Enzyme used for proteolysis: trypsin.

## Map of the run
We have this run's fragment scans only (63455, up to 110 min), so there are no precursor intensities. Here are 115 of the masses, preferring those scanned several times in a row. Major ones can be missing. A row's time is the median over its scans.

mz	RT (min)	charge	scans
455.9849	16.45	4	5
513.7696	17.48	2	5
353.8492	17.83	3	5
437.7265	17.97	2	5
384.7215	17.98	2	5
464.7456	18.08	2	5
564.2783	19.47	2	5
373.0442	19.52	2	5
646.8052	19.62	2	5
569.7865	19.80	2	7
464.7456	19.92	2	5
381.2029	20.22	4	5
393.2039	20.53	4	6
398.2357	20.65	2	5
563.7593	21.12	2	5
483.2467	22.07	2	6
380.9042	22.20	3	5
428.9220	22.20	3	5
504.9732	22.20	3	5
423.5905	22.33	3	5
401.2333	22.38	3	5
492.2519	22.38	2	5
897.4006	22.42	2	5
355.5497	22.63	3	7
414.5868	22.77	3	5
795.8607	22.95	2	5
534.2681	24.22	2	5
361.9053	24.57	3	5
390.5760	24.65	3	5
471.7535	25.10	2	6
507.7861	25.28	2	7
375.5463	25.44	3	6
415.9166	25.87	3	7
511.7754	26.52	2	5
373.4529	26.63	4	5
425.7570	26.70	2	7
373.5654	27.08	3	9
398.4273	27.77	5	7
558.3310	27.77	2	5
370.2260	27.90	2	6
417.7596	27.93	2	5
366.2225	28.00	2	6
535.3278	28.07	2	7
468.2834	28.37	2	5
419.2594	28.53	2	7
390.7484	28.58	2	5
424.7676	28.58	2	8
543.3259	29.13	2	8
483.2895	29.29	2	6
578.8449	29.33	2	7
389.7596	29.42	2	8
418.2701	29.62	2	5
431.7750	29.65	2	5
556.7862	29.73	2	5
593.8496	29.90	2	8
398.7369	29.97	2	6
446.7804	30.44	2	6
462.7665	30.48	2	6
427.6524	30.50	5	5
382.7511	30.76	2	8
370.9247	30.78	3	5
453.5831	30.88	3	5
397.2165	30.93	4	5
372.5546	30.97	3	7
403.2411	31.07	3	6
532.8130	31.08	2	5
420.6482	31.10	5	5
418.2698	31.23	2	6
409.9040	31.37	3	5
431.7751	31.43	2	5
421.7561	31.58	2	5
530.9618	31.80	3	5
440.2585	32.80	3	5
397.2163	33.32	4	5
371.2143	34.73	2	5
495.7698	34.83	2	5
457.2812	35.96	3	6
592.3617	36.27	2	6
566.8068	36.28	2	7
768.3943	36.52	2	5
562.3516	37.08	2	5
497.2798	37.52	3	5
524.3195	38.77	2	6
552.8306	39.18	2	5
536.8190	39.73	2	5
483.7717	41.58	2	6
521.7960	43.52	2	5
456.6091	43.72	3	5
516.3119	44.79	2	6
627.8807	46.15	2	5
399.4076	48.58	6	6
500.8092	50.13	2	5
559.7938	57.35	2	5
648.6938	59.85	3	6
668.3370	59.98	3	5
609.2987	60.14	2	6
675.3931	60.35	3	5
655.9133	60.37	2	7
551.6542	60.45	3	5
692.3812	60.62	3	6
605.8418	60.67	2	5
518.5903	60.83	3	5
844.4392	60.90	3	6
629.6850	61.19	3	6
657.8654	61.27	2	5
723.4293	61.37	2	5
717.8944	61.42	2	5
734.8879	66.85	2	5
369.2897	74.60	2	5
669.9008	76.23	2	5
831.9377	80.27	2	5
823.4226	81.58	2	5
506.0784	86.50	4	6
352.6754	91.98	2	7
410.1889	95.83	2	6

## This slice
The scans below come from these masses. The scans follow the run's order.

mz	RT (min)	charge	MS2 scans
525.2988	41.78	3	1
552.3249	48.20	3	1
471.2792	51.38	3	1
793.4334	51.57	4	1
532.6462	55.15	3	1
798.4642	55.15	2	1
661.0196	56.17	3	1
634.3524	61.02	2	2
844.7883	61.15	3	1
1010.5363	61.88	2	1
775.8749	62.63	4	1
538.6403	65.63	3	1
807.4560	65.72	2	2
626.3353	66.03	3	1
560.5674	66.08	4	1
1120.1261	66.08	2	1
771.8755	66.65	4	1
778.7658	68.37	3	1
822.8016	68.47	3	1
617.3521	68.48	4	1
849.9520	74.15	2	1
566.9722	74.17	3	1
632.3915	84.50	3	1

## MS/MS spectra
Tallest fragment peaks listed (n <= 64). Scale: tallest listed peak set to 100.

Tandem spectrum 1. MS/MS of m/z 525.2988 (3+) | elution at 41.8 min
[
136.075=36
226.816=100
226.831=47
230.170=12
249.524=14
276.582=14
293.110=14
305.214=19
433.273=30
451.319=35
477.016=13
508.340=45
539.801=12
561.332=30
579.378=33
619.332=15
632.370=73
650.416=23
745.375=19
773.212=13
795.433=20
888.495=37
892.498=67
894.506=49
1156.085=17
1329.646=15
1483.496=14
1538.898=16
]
Peptide call: [TMTpro]-QQAYEAAGK[TMTpro]
Confidence: 99%
Next best: none found
Peaks accounted for: 136.08 is imm(Y) | 305.21 is whole tag | 433.27 is b1 | 451.32 is y1 | 508.34 is y2 | 561.33 is b2 | 579.38 is y3 | 632.37 is b3 | 650.42 is y4 | 795.43 is b4

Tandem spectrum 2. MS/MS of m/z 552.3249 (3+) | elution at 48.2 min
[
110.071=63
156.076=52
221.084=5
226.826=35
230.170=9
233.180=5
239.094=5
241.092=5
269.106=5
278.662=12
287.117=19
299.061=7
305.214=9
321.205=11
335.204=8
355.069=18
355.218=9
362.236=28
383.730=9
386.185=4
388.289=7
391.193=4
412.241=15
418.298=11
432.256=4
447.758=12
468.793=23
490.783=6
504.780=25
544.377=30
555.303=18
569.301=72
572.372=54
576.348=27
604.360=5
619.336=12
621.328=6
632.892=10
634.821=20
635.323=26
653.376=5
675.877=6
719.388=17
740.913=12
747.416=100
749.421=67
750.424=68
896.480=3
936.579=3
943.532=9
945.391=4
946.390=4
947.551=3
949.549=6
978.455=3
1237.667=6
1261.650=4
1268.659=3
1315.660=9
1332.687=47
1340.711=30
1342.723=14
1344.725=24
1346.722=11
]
Peptide call: [TMTpro]-LGEDK[TMTpro]ISER
Confidence: 90%
Next best: none found
Peaks accounted for: 305.21 is whole tag | 391.19 is y3 | 418.30 is b1 | 468.79 is y5^2+ | 576.35 is b5^2+ | 604.36 is b3 | 619.34 is y8^2+ | 632.89 is b6^2+ | 719.39 is b4 | 936.58 is y5 | 1237.67 is y8

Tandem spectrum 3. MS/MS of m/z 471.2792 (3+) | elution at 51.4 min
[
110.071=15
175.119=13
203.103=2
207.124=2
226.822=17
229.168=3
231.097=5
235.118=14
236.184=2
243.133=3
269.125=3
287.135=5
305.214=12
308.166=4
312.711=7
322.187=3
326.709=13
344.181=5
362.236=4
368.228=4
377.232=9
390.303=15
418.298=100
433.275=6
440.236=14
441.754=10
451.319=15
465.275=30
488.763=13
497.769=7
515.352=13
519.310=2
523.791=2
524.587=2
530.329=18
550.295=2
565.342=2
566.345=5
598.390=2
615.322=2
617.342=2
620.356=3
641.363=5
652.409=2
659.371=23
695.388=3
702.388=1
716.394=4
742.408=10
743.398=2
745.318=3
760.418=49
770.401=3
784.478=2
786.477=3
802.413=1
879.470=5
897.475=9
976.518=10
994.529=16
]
Peptide call: [TMTpro]-IPHTEIIER
Confidence: 99%
Next best: none found
Peaks accounted for: 110.07 is imm(H) | 175.12 is y1 | 203.10 is TE-CO internal | 207.12 is PH-CO internal | 231.10 is TE internal | 235.12 is PH internal | 243.13 is EI internal | 287.14 is y2-NH3 | 305.21 is whole tag | 326.71 is b3^2+ | 344.18 is TEI internal | 368.23 is b4-H2O^2+ | 377.23 is b4^2+ | 390.30 is a1 | 418.30 is b1 | 440.24 is y7-H2O^2+ | 441.75 is b5^2+ | 465.28 is precursor-H2O^3+ | 488.76 is y8-H2O^2+ | 497.77 is y8^2+ | 515.35 is b2 | 530.33 is y4 | 641.36 is y5-H2O | 652.41 is b3 | 659.37 is y5 | 742.41 is y6-H2O | 743.40 is y6-NH3 | 760.42 is y6 | 879.47 is y7-H2O | 897.48 is y7 | 976.52 is y8-H2O | 994.53 is y8

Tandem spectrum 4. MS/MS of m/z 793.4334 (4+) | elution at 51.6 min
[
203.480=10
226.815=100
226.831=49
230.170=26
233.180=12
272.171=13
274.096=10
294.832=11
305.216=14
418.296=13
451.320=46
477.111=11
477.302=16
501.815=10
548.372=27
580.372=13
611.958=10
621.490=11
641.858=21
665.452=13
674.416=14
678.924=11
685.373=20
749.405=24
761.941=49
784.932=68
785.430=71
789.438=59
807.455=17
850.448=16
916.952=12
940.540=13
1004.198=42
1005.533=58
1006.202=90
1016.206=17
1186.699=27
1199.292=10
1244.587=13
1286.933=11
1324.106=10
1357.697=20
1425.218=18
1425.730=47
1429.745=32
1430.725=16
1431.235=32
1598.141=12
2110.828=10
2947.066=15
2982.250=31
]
Peptide call: [TMTpro]-K[TMTpro]SEAEESQAMMAEQK[TMTpro]EK[TMTpro]
Confidence: 99%
Next best: none found
Peaks accounted for: 305.22 is whole tag | 451.32 is y1 | 477.30 is b3^2+ | 580.37 is y2 | 641.86 is b6^2+ | 685.37 is b7^2+ | 749.41 is b8^2+ | 784.93 is b9^2+ | 785.43 is b9^2+ isotope | 850.45 is b10^2+

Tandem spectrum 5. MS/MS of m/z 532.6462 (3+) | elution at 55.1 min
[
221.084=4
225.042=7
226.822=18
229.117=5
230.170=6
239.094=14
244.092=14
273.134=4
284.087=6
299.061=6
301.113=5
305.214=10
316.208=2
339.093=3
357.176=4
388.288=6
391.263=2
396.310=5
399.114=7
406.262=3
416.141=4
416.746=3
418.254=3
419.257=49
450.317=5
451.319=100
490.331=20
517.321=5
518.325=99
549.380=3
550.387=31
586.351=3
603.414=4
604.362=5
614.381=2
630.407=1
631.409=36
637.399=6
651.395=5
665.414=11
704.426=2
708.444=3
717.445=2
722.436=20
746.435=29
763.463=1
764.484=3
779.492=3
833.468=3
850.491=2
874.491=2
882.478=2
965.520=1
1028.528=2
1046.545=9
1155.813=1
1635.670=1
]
Peptide call: [TMTpro]-NVLDQGDVK[TMTpro]
Confidence: 99%
Next best: none found
Peaks accounted for: 229.12 is LD internal | 244.09 is DQ internal | 301.11 is DQG internal | 305.21 is whole tag | 357.18 is LDQ internal | 391.26 is a1 | 416.14 is DQGD internal | 416.75 is y5-H2O^2+ | 419.26 is b1 | 451.32 is y1 | 490.33 is a2 | 518.33 is b2 | 550.39 is y2 | 603.41 is a3 | 614.38 is b3-NH3 | 631.41 is b3 | 665.41 is y3 | 704.43 is y4-H2O | 722.44 is y4 | 746.44 is b4 | 833.47 is y5-NH3 | 850.49 is y5 | 874.49 is b5 | 965.52 is y6 | 1028.53 is b7-H2O | 1046.55 is b7

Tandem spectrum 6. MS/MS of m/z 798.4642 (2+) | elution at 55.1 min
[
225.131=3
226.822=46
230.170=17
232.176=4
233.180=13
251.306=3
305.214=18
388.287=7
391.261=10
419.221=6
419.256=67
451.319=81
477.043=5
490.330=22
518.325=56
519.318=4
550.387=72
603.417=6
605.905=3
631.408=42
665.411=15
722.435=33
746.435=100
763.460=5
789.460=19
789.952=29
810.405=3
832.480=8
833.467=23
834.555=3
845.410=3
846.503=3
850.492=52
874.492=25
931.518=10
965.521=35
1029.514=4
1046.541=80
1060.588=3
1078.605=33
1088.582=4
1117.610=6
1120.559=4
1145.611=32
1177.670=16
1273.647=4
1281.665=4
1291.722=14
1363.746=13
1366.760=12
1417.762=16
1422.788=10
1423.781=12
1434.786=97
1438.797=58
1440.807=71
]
Same neutral mass as scan 5, at another charge and at about the same time. Recurring here: that scan's b5, b7, y1, y2, y3, y4, y5 and y6.
Peptide call: [TMTpro]-NVLDQGDVK[TMTpro]
Confidence: 99%
Next best: none found
Peaks accounted for: 305.21 is whole tag | 391.26 is a1 | 419.26 is b1 | 451.32 is y1 | 490.33 is a2 | 518.33 is b2 | 550.39 is y2 | 603.42 is a3 | 631.41 is b3 | 665.41 is y3 | 722.44 is y4 | 746.44 is b4 | 789.46 is precursor-H2O^2+ | 789.95 is precursor-NH3^2+ | 832.48 is y5-H2O | 833.47 is y5-NH3 | 846.50 is a5 | 850.49 is y5 | 874.49 is b5 | 931.52 is b6 | 965.52 is y6 | 1029.51 is b7-NH3 | 1046.54 is b7 | 1060.59 is y7-H2O | 1078.61 is y7 | 1117.61 is a8 | 1145.61 is b8 | 1177.67 is y8

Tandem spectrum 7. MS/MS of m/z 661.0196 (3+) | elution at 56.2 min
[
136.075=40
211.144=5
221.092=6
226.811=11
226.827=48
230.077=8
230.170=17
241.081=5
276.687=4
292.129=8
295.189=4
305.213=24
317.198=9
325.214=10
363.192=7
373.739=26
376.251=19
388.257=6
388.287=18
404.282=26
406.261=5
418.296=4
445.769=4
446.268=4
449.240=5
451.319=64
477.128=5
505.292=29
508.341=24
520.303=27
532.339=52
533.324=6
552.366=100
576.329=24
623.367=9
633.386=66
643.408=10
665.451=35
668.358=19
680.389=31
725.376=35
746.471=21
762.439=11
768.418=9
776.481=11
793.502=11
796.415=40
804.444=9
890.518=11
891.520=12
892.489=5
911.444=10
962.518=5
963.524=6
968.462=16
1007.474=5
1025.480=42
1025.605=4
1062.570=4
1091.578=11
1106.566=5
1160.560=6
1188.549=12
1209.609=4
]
Peptide call: [TMTpro]-AEYGAN[Deamidated]GGYQITK[TMTpro]
Confidence: 99%
Next best: none found
Peaks accounted for: 136.08 is imm(Y) | 221.09 is YG internal | 230.08 is N[Deamidated]GG internal | 276.69 is y2^2+ | 292.13 is YQ internal | 305.21 is whole tag | 376.25 is b1 | 388.26 is y4-H2O^2+ | 451.32 is y1 | 505.29 is b2 | 552.37 is y2 | 665.45 is y3 | 668.36 is b3 | 725.38 is b4 | 768.42 is a5 | 776.48 is y4-NH3 | 793.50 is y4 | 796.42 is b5 | 911.44 is b6 | 968.46 is b7 | 1007.47 is b8-H2O | 1025.48 is b8 | 1188.55 is b9

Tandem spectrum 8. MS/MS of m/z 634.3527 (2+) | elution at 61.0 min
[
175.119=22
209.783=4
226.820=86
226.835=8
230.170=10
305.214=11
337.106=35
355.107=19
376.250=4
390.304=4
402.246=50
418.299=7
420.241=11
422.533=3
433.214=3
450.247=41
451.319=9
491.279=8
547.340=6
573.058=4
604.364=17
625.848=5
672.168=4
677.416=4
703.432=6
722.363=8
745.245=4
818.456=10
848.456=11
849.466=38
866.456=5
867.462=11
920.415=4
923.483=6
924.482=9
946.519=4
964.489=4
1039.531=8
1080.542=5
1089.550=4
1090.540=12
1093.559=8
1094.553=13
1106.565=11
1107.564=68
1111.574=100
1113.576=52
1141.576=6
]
Peptide call: [TMTpro]-DAIVDQFR
Confidence: 99%
Next best: none found
Peaks accounted for: 175.12 is y1 | 305.21 is whole tag | 420.24 is b1 | 450.25 is y3 | 491.28 is b2 | 604.36 is b3 | 703.43 is b4 | 818.46 is b5 | 848.46 is y7 | 946.52 is b6

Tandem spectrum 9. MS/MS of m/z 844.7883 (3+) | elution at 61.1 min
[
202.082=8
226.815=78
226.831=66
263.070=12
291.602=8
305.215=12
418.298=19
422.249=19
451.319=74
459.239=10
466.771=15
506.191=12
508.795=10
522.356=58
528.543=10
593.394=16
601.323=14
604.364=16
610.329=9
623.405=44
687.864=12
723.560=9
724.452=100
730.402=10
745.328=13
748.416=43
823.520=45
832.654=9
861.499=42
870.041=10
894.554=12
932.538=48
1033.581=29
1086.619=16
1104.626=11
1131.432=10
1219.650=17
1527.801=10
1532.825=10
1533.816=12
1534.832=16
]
Peptide call: [TMTpro]-IADGSIATADM[Oxidation]ANSAVTTAK[TMTpro]
Confidence: 99%
Next best: none found
Peaks accounted for: 202.08 is NS internal | 263.07 is DM[Oxidation] internal | 305.22 is whole tag | 418.30 is b1 | 451.32 is y1 | 522.36 is y2 | 604.36 is b3 | 623.41 is y3 | 724.45 is y4 | 730.40 is b5-H2O | 748.42 is b5 | 823.52 is y5 | 861.50 is b6 | 894.55 is y6 | 932.54 is b7 | 1033.58 is b8 | 1086.62 is b9-H2O | 1104.63 is b9 | 1219.65 is b10

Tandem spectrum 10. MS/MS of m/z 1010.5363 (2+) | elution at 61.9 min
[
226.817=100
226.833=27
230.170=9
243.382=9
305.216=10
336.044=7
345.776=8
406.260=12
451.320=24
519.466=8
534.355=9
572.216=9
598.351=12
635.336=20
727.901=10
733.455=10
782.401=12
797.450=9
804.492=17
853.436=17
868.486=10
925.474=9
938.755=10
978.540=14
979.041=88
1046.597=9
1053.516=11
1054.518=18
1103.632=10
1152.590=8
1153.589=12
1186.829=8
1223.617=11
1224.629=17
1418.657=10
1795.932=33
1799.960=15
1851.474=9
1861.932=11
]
Peptide call: [TMTpro]-TNDFAAEVAAQM[Oxidation]K[TMTpro]
Confidence: 99%
Next best: none found
Peaks accounted for: 305.22 is whole tag | 406.26 is b1 | 451.32 is y1 | 534.36 is y2-CH4SO | 598.35 is y2 | 635.34 is b3 | 733.46 is y4-CH4SO | 782.40 is b4 | 797.45 is y4 | 804.49 is y5-CH4SO | 853.44 is b5 | 868.49 is y5 | 978.54 is precursor-CH4SO^2+ | 1053.52 is b7 | 1103.63 is y8-CH4SO | 1152.59 is b8 | 1153.59 is b8 isotope | 1223.62 is b9

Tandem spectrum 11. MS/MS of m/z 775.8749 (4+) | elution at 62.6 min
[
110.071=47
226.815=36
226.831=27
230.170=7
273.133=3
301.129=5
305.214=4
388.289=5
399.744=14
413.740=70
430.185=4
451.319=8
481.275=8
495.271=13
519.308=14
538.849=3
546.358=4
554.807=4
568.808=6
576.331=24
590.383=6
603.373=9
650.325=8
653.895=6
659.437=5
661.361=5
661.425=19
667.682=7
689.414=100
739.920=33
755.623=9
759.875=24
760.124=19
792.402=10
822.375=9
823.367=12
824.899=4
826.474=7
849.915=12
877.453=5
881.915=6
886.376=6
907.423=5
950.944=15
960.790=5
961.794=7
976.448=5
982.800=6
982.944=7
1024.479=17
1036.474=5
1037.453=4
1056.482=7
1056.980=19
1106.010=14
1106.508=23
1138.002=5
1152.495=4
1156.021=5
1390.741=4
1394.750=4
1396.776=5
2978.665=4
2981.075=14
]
Peptide call: [TMTpro]-VDGLHYFSDN[Deamidated]K[TMTpro]DVDGDQTYM[Oxidation]R
Confidence: 65%
Next best: none found
Peaks accounted for: 110.07 is imm(H) | 305.21 is whole tag | 413.74 is b5^2+ | 495.27 is b6^2+ | 519.31 is b2 | 568.81 is b7^2+ | 576.33 is b3 | 650.33 is y5-CH4SO | 661.43 is a4 | 667.68 is b12^3+ | 689.41 is b4 | 759.88 is precursor-CH4SO^4+ | 760.12 is precursor-CH4SO^4+ isotope | 822.38 is y7-CH4SO | 826.47 is b5 | 849.92 is y12-CH4SO^2+ | 881.92 is y12^2+ | 886.38 is y7 | 950.94 is y14-CH4SO^2+ | 982.94 is y14^2+ | 1024.48 is y15-CH4SO^2+ | 1036.47 is y9-CH4SO | 1056.48 is y15^2+ | 1106.01 is y16-CH4SO^2+ | 1106.51 is y16-CH4SO^2+ isotope | 1138.00 is y16^2+

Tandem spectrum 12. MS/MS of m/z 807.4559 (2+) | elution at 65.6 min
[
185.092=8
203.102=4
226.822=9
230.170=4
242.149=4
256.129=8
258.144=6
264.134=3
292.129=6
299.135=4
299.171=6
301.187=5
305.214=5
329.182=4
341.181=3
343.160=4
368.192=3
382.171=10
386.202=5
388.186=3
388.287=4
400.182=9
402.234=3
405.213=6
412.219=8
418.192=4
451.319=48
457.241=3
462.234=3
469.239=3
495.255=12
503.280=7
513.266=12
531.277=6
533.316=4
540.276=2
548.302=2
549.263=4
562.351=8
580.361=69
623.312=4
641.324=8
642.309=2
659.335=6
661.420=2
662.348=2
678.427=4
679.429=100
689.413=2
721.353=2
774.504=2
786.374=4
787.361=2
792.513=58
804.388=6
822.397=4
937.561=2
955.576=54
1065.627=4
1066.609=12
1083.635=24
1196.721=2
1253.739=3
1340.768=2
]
Peptide call: TTASGLQYIVEK[TMTpro]
Confidence: 99%
Next best: none found
Peaks accounted for: 185.09 is b2-H2O | 203.10 is b2 | 242.15 is LQ internal | 256.13 is b3-H2O | 258.14 is SGL internal | 264.13 is QY-CO internal | 292.13 is QY internal | 299.17 is GLQ internal | 305.21 is whole tag | 329.18 is ASGL internal | 343.16 is b4-H2O | 386.20 is SGLQ internal | 400.18 is b5-H2O | 405.21 is LQY internal | 418.19 is b5 | 451.32 is y1 | 462.23 is GLQY internal | 503.28 is a6 | 513.27 is b6-H2O | 531.28 is b6 | 533.32 is y6-H2O^2+ | 562.35 is y2-H2O | 580.36 is y2 | 641.32 is b7-H2O | 642.31 is b7-NH3 | 659.34 is b7 | 661.42 is y3-H2O | 679.43 is y3 | 774.50 is y4-H2O | 792.51 is y4 | 804.39 is b8-H2O | 822.40 is b8 | 937.56 is y5-H2O | 955.58 is y5 | 1065.63 is y6-H2O | 1066.61 is y6-NH3 | 1083.64 is y6 | 1196.72 is y7 | 1253.74 is y8 | 1340.77 is y9

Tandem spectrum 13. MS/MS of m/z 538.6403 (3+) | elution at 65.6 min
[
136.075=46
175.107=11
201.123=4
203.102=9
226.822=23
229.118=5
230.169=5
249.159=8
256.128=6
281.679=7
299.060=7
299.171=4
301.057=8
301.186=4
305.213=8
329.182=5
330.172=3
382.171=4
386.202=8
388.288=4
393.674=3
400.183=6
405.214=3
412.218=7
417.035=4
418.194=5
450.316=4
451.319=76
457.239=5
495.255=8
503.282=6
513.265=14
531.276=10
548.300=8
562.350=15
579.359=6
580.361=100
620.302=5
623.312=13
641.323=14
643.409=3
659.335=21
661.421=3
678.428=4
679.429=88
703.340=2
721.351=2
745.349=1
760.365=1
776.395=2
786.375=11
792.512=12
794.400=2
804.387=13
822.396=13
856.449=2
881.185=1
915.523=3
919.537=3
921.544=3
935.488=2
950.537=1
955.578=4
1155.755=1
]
Same neutral mass as scan 12, at another charge and at about the same time. The peaks in common include that scan's b6, b7, b8, y1, y2, y3, y4 and y5.
Peptide call: TTASGLQYIVEK[TMTpro]
Confidence: 99%
Next best: none found
Peaks accounted for: 136.08 is imm(Y) | 175.11 is a2 | 201.12 is VE-CO internal | 203.10 is b2 | 229.12 is VE internal | 256.13 is b3-H2O | 281.68 is y2-H2O^2+ | 299.17 is GLQ internal | 305.21 is whole tag | 329.18 is ASGL internal | 386.20 is SGLQ internal | 400.18 is b5-H2O | 405.21 is LQY internal | 418.19 is b5 | 451.32 is y1 | 503.28 is a6 | 513.27 is b6-H2O | 531.28 is b6 | 562.35 is y2-H2O | 580.36 is y2 | 641.32 is b7-H2O | 659.34 is b7 | 661.42 is y3-H2O | 679.43 is y3 | 792.51 is y4 | 794.40 is a8 | 804.39 is b8-H2O | 822.40 is b8 | 935.49 is b9 | 955.58 is y5

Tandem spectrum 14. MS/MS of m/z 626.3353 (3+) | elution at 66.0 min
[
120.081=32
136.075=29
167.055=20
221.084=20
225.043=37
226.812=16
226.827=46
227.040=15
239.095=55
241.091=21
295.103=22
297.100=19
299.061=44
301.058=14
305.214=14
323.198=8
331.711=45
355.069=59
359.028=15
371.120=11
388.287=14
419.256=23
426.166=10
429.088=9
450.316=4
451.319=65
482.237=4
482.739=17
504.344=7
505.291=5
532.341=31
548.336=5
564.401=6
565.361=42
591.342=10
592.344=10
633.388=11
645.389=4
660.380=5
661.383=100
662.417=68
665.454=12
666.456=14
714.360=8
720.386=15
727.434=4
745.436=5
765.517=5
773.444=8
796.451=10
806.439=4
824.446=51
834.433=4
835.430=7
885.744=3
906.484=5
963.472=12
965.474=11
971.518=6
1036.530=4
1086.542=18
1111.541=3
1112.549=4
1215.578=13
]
Peptide call: [TMTpro]-NLEYFDEPNK[TMTpro]
Confidence: 99%
Next best: none found
Peaks accounted for: 120.08 is imm(F) | 136.08 is imm(Y) | 305.21 is whole tag | 323.20 is y3-NH3^2+ | 331.71 is y3^2+ | 419.26 is b1 | 426.17 is YFD internal | 451.32 is y1 | 504.34 is a2 | 532.34 is b2 | 548.34 is y2-NH3 | 565.36 is y2 | 633.39 is a3 | 645.39 is y3-NH3 | 661.38 is b3 | 662.42 is y3 | 773.44 is y4-H2O | 796.45 is a4 | 806.44 is b4-H2O | 824.45 is b4 | 906.48 is y5 | 971.52 is b5 | 1036.53 is y6-NH3 | 1086.54 is b6 | 1215.58 is b7
Likely interfering peptide: [TMTpro]-TNAENEFVTIK[TMTpro] (3+, m/z 625.35): 564.40 is y2 | 591.34 is b3 | 665.45 is y3 | 720.39 is b4 | 963.47 is b6

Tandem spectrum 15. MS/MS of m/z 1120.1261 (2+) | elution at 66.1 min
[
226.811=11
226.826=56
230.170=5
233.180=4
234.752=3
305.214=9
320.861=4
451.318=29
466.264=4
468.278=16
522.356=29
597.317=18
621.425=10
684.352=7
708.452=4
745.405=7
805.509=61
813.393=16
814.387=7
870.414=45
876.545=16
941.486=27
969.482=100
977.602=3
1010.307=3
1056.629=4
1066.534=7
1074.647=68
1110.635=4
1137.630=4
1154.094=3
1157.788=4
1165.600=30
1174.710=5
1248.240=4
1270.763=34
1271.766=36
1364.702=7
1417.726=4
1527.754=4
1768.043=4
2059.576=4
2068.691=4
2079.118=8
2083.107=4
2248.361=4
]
Peptide call: [TMTpro]-YESEGVPVPTAPSVAK[TMTpro]
Confidence: 99%
Next best: none found
Peaks accounted for: 305.21 is whole tag | 451.32 is y1 | 466.26 is PVPTA internal | 468.28 is b1 | 522.36 is y2 | 597.32 is b2 | 621.43 is y3 | 684.35 is b3 | 708.45 is y4 | 805.51 is y5 | 813.39 is b4 | 870.41 is b5 | 876.55 is y6 | 941.49 is a6 | 969.48 is b6 | 1056.63 is y8-H2O | 1066.53 is b7 | 1074.65 is y8 | 1165.60 is b8 | 1270.76 is y10 | 1271.77 is y10 isotope

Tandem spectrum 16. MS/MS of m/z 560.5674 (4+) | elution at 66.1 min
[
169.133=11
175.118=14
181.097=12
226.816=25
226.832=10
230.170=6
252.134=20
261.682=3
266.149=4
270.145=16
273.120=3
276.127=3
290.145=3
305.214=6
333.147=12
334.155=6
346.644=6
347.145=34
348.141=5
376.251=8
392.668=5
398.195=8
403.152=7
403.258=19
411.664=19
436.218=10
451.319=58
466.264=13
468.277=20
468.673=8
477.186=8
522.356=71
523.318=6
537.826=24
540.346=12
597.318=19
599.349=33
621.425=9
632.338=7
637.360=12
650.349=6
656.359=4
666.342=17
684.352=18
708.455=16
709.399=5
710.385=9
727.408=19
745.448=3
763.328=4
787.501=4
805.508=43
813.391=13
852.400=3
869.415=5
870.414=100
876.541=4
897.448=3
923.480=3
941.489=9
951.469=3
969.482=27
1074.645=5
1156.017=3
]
The same neutral mass as scan 15, in a different charge state and at about the same time. Recurring here: scan 15's b6, y1, y2, y3, y4, y5, y6 and y8.
Peptide call: [TMTpro]-YESEGVPVPTAPSVAK[TMTpro]
Confidence: 99%
Next best: none found
Peaks accounted for: 252.13 is PTA-H2O internal | 261.68 is y2^2+ | 270.15 is PTA internal | 305.21 is whole tag | 403.26 is y5^2+ | 451.32 is y1 | 466.26 is PVPTA internal | 468.28 is b1 | 522.36 is y2 | 537.83 is y8^2+ | 597.32 is b2 | 621.43 is y3 | 656.36 is a3 | 666.34 is b3-H2O | 684.35 is b3 | 708.46 is y4 | 787.50 is y5-H2O | 805.51 is y5 | 813.39 is b4 | 852.40 is b5-H2O | 870.41 is b5 | 876.54 is y6 | 941.49 is a6 | 951.47 is b6-H2O | 969.48 is b6 | 1074.65 is y8

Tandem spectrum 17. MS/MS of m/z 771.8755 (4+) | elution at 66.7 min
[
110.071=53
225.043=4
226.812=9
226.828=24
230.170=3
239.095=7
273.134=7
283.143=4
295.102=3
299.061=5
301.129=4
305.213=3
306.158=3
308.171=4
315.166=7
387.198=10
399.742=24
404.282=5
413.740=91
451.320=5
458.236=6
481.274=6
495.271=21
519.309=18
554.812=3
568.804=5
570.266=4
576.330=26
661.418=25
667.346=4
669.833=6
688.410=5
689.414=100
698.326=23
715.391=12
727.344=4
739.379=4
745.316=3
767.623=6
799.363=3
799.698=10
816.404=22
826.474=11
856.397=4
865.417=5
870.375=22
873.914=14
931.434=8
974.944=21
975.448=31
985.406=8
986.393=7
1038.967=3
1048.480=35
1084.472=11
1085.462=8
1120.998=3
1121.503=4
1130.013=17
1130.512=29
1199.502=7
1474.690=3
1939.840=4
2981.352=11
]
Peptide call: [TMTpro]-VDGLHYFSDN[Deamidated]K[TMTpro]DVDGDQTYMR
Confidence: 99%
Next best: none found
Peaks accounted for: 110.07 is imm(H) | 273.13 is HY-CO internal | 301.13 is HY internal | 305.21 is whole tag | 306.16 is y2 | 308.17 is GLH internal | 404.28 is b1 | 413.74 is b5^2+ | 495.27 is b6^2+ | 519.31 is b2 | 568.80 is b7^2+ | 570.27 is y4 | 576.33 is b3 | 661.42 is a4 | 669.83 is b9^2+ | 689.41 is b4 | 698.33 is y5 | 727.34 is b10^2+ | 767.62 is precursor-NH3^4+ | 799.36 is y17^3+ | 816.40 is y11^2+ | 826.47 is b5 | 870.38 is y7 | 873.91 is y12^2+ | 931.43 is y13^2+ | 974.94 is y14^2+ | 975.45 is y14^2+ isotope | 985.41 is y8 | 1048.48 is y15^2+ | 1084.47 is y9 | 1121.00 is y16-H2O^2+ | 1121.50 is y16-NH3^2+ | 1130.01 is y16^2+ | 1130.51 is y16^2+ isotope | 1199.50 is y10

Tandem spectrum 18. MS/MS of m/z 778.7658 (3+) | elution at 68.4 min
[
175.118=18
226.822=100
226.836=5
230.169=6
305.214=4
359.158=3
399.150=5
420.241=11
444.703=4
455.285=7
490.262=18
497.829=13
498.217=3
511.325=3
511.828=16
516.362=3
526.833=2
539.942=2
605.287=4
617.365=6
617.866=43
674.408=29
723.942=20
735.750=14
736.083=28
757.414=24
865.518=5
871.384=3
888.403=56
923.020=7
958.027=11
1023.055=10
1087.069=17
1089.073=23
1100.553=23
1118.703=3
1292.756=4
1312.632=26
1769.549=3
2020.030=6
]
Peptide call: [TMTpro]-DGK[TMTpro]LPDLVPGEDVTDR
Confidence: 99%
Next best: none found
Peaks accounted for: 175.12 is y1 | 305.21 is whole tag | 359.16 is y6-NH3^2+ | 399.15 is PGED internal | 420.24 is b1 | 444.70 is y8^2+ | 455.29 is b3^2+ | 490.26 is y4 | 498.22 is PGEDV internal | 511.83 is b4^2+ | 605.29 is y5 | 617.87 is b6^2+ | 674.41 is b7^2+ | 723.94 is b8^2+ | 871.38 is y8-NH3 | 888.40 is y8 | 923.02 is b12^2+ | 958.03 is y15^2+ | 1100.55 is y10 | 1312.63 is y12

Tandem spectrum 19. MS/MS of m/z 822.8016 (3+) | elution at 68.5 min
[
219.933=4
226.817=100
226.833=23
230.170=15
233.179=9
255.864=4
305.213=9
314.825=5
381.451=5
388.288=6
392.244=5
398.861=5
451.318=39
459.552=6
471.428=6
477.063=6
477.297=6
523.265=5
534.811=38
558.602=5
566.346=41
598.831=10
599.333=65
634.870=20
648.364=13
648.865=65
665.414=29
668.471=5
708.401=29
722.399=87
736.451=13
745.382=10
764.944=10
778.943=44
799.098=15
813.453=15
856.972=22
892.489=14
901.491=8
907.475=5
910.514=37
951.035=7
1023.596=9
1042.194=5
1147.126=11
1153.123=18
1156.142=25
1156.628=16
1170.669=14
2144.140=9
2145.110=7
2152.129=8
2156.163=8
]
Peptide call: [TMTpro]-SK[TMTpro]EDEVFLSSAVDK[TMTpro]
Confidence: 99%
Next best: none found
Peaks accounted for: 305.21 is whole tag | 392.24 is b1 | 451.32 is y1 | 477.30 is b3^2+ | 534.81 is b4^2+ | 566.35 is y2 | 599.33 is b5^2+ | 648.87 is b6^2+ | 665.41 is y3 | 722.40 is b7^2+ | 736.45 is y4 | 778.94 is b8^2+ | 813.45 is b9-H2O^2+ | 856.97 is b10-H2O^2+ | 901.49 is b11^2+ | 910.51 is y6 | 951.04 is b12^2+ | 1023.60 is y7 | 1170.67 is y8

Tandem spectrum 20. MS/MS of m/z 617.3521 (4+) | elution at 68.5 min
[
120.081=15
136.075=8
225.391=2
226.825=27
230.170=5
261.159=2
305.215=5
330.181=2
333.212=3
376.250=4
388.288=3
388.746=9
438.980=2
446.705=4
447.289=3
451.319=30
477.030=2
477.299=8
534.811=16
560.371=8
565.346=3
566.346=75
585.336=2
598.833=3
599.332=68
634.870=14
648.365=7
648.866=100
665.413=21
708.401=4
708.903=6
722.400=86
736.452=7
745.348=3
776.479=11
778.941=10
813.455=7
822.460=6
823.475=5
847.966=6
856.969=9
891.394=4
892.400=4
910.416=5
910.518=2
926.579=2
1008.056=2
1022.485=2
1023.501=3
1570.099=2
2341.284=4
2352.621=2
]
Same neutral mass as scan 19, in a different charge state and at about the same time. Recurring here: that scan's b6^2+, b7^2+, b8^2+, y1, y2, y3, y4 and y6.
Peptide call: [TMTpro]-SK[TMTpro]EDEVFLSSAVDK[TMTpro]
Confidence: 99%
Next best: none found
Peaks accounted for: 120.08 is imm(F) | 261.16 is FL internal | 305.22 is whole tag | 333.21 is y3^2+ | 451.32 is y1 | 477.30 is b3^2+ | 534.81 is b4^2+ | 566.35 is y2 | 599.33 is b5^2+ | 648.87 is b6^2+ | 665.41 is y3 | 722.40 is b7^2+ | 736.45 is y4 | 778.94 is b8^2+ | 813.46 is b9-H2O^2+ | 822.46 is b9^2+ | 823.48 is y5 | 856.97 is b10-H2O^2+ | 910.52 is y6

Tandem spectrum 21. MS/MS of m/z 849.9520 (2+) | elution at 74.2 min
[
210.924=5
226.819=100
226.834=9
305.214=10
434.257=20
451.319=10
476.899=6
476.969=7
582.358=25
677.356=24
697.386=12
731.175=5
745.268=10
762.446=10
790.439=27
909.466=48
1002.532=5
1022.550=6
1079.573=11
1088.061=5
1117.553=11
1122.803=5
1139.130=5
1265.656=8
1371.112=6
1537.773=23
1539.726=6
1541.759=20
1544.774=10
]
Peptide call: [TMTpro]-EWGLPDDMK[TMTpro]
Confidence: 99%
Next best: none found
Peaks accounted for: 305.21 is whole tag | 434.26 is b1 | 451.32 is y1 | 582.36 is y2 | 677.36 is b3 | 697.39 is y3 | 762.45 is a4 | 790.44 is b4 | 909.47 is y5 | 1022.55 is y6 | 1079.57 is y7 | 1117.55 is b7 | 1265.66 is y8

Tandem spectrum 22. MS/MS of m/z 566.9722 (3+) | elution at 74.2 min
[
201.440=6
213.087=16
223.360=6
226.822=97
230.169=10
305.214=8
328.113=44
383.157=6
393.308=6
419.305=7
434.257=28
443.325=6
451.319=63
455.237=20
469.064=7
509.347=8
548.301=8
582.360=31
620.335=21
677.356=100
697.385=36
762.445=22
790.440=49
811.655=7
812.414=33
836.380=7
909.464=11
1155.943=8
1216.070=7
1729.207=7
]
The same neutral mass as scan 21, in a different charge state and at about the same time. Shared peaks include scan 21's b1, b3, b4, y1, y2, y3 and y5.
Peptide call: [TMTpro]-EWGLPDDMK[TMTpro]
Confidence: 99%
Next best: none found
Peaks accounted for: 213.09 is PD internal | 305.21 is whole tag | 328.11 is PDD internal | 434.26 is b1 | 451.32 is y1 | 455.24 is y5^2+ | 582.36 is y2 | 620.34 is b2 | 677.36 is b3 | 697.39 is y3 | 762.45 is a4 | 790.44 is b4 | 812.41 is y4 | 909.46 is y5

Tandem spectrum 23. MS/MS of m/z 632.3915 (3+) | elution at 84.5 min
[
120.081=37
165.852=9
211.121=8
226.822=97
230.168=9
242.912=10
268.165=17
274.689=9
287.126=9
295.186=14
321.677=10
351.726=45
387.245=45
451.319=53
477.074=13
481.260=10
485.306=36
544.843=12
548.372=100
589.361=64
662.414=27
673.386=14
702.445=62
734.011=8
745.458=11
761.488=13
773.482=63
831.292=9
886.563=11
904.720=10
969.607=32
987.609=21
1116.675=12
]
Peptide call: [TMTpro]-QGVLALTFVNPK[TMTpro]
Confidence: 99%
Next best: none found
Peaks accounted for: 120.08 is imm(F) | 274.69 is y2^2+ | 451.32 is y1 | 548.37 is y2 | 589.36 is b3 | 662.41 is y3 | 702.45 is b4 | 761.49 is y4 | 773.48 is b5 | 886.56 is b6 | 969.61 is b7-H2O | 987.61 is b7 | 1116.68 is b8-H2O

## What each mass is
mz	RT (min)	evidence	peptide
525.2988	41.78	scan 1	[TMTpro]-QQAYEAAGK[TMTpro]
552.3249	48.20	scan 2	[TMTpro]-LGEDK[TMTpro]ISER
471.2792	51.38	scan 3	[TMTpro]-IPHTEIIER
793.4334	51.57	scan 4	[TMTpro]-K[TMTpro]SEAEESQAMMAEQK[TMTpro]EK[TMTpro]
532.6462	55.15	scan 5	[TMTpro]-NVLDQGDVK[TMTpro]
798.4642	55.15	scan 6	[TMTpro]-NVLDQGDVK[TMTpro]
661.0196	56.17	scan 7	[TMTpro]-AEYGAN[Deamidated]GGYQITK[TMTpro]
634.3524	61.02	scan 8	[TMTpro]-DAIVDQFR
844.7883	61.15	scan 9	[TMTpro]-IADGSIATADM[Oxidation]ANSAVTTAK[TMTpro]
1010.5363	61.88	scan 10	[TMTpro]-TNDFAAEVAAQM[Oxidation]K[TMTpro]
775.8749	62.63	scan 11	[TMTpro]-VDGLHYFSDN[Deamidated]K[TMTpro]DVDGDQTYM[Oxidation]R (uncertain)
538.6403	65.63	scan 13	TTASGLQYIVEK[TMTpro]
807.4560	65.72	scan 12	TTASGLQYIVEK[TMTpro]
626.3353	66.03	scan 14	[TMTpro]-NLEYFDEPNK[TMTpro]
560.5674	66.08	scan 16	[TMTpro]-YESEGVPVPTAPSVAK[TMTpro]
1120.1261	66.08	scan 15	[TMTpro]-YESEGVPVPTAPSVAK[TMTpro]
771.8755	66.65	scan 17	[TMTpro]-VDGLHYFSDN[Deamidated]K[TMTpro]DVDGDQTYMR
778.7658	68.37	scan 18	[TMTpro]-DGK[TMTpro]LPDLVPGEDVTDR
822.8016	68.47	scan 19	[TMTpro]-SK[TMTpro]EDEVFLSSAVDK[TMTpro]
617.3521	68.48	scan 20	[TMTpro]-SK[TMTpro]EDEVFLSSAVDK[TMTpro]
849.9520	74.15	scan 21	[TMTpro]-EWGLPDDMK[TMTpro]
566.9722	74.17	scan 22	[TMTpro]-EWGLPDDMK[TMTpro]
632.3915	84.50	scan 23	[TMTpro]-QGVLALTFVNPK[TMTpro]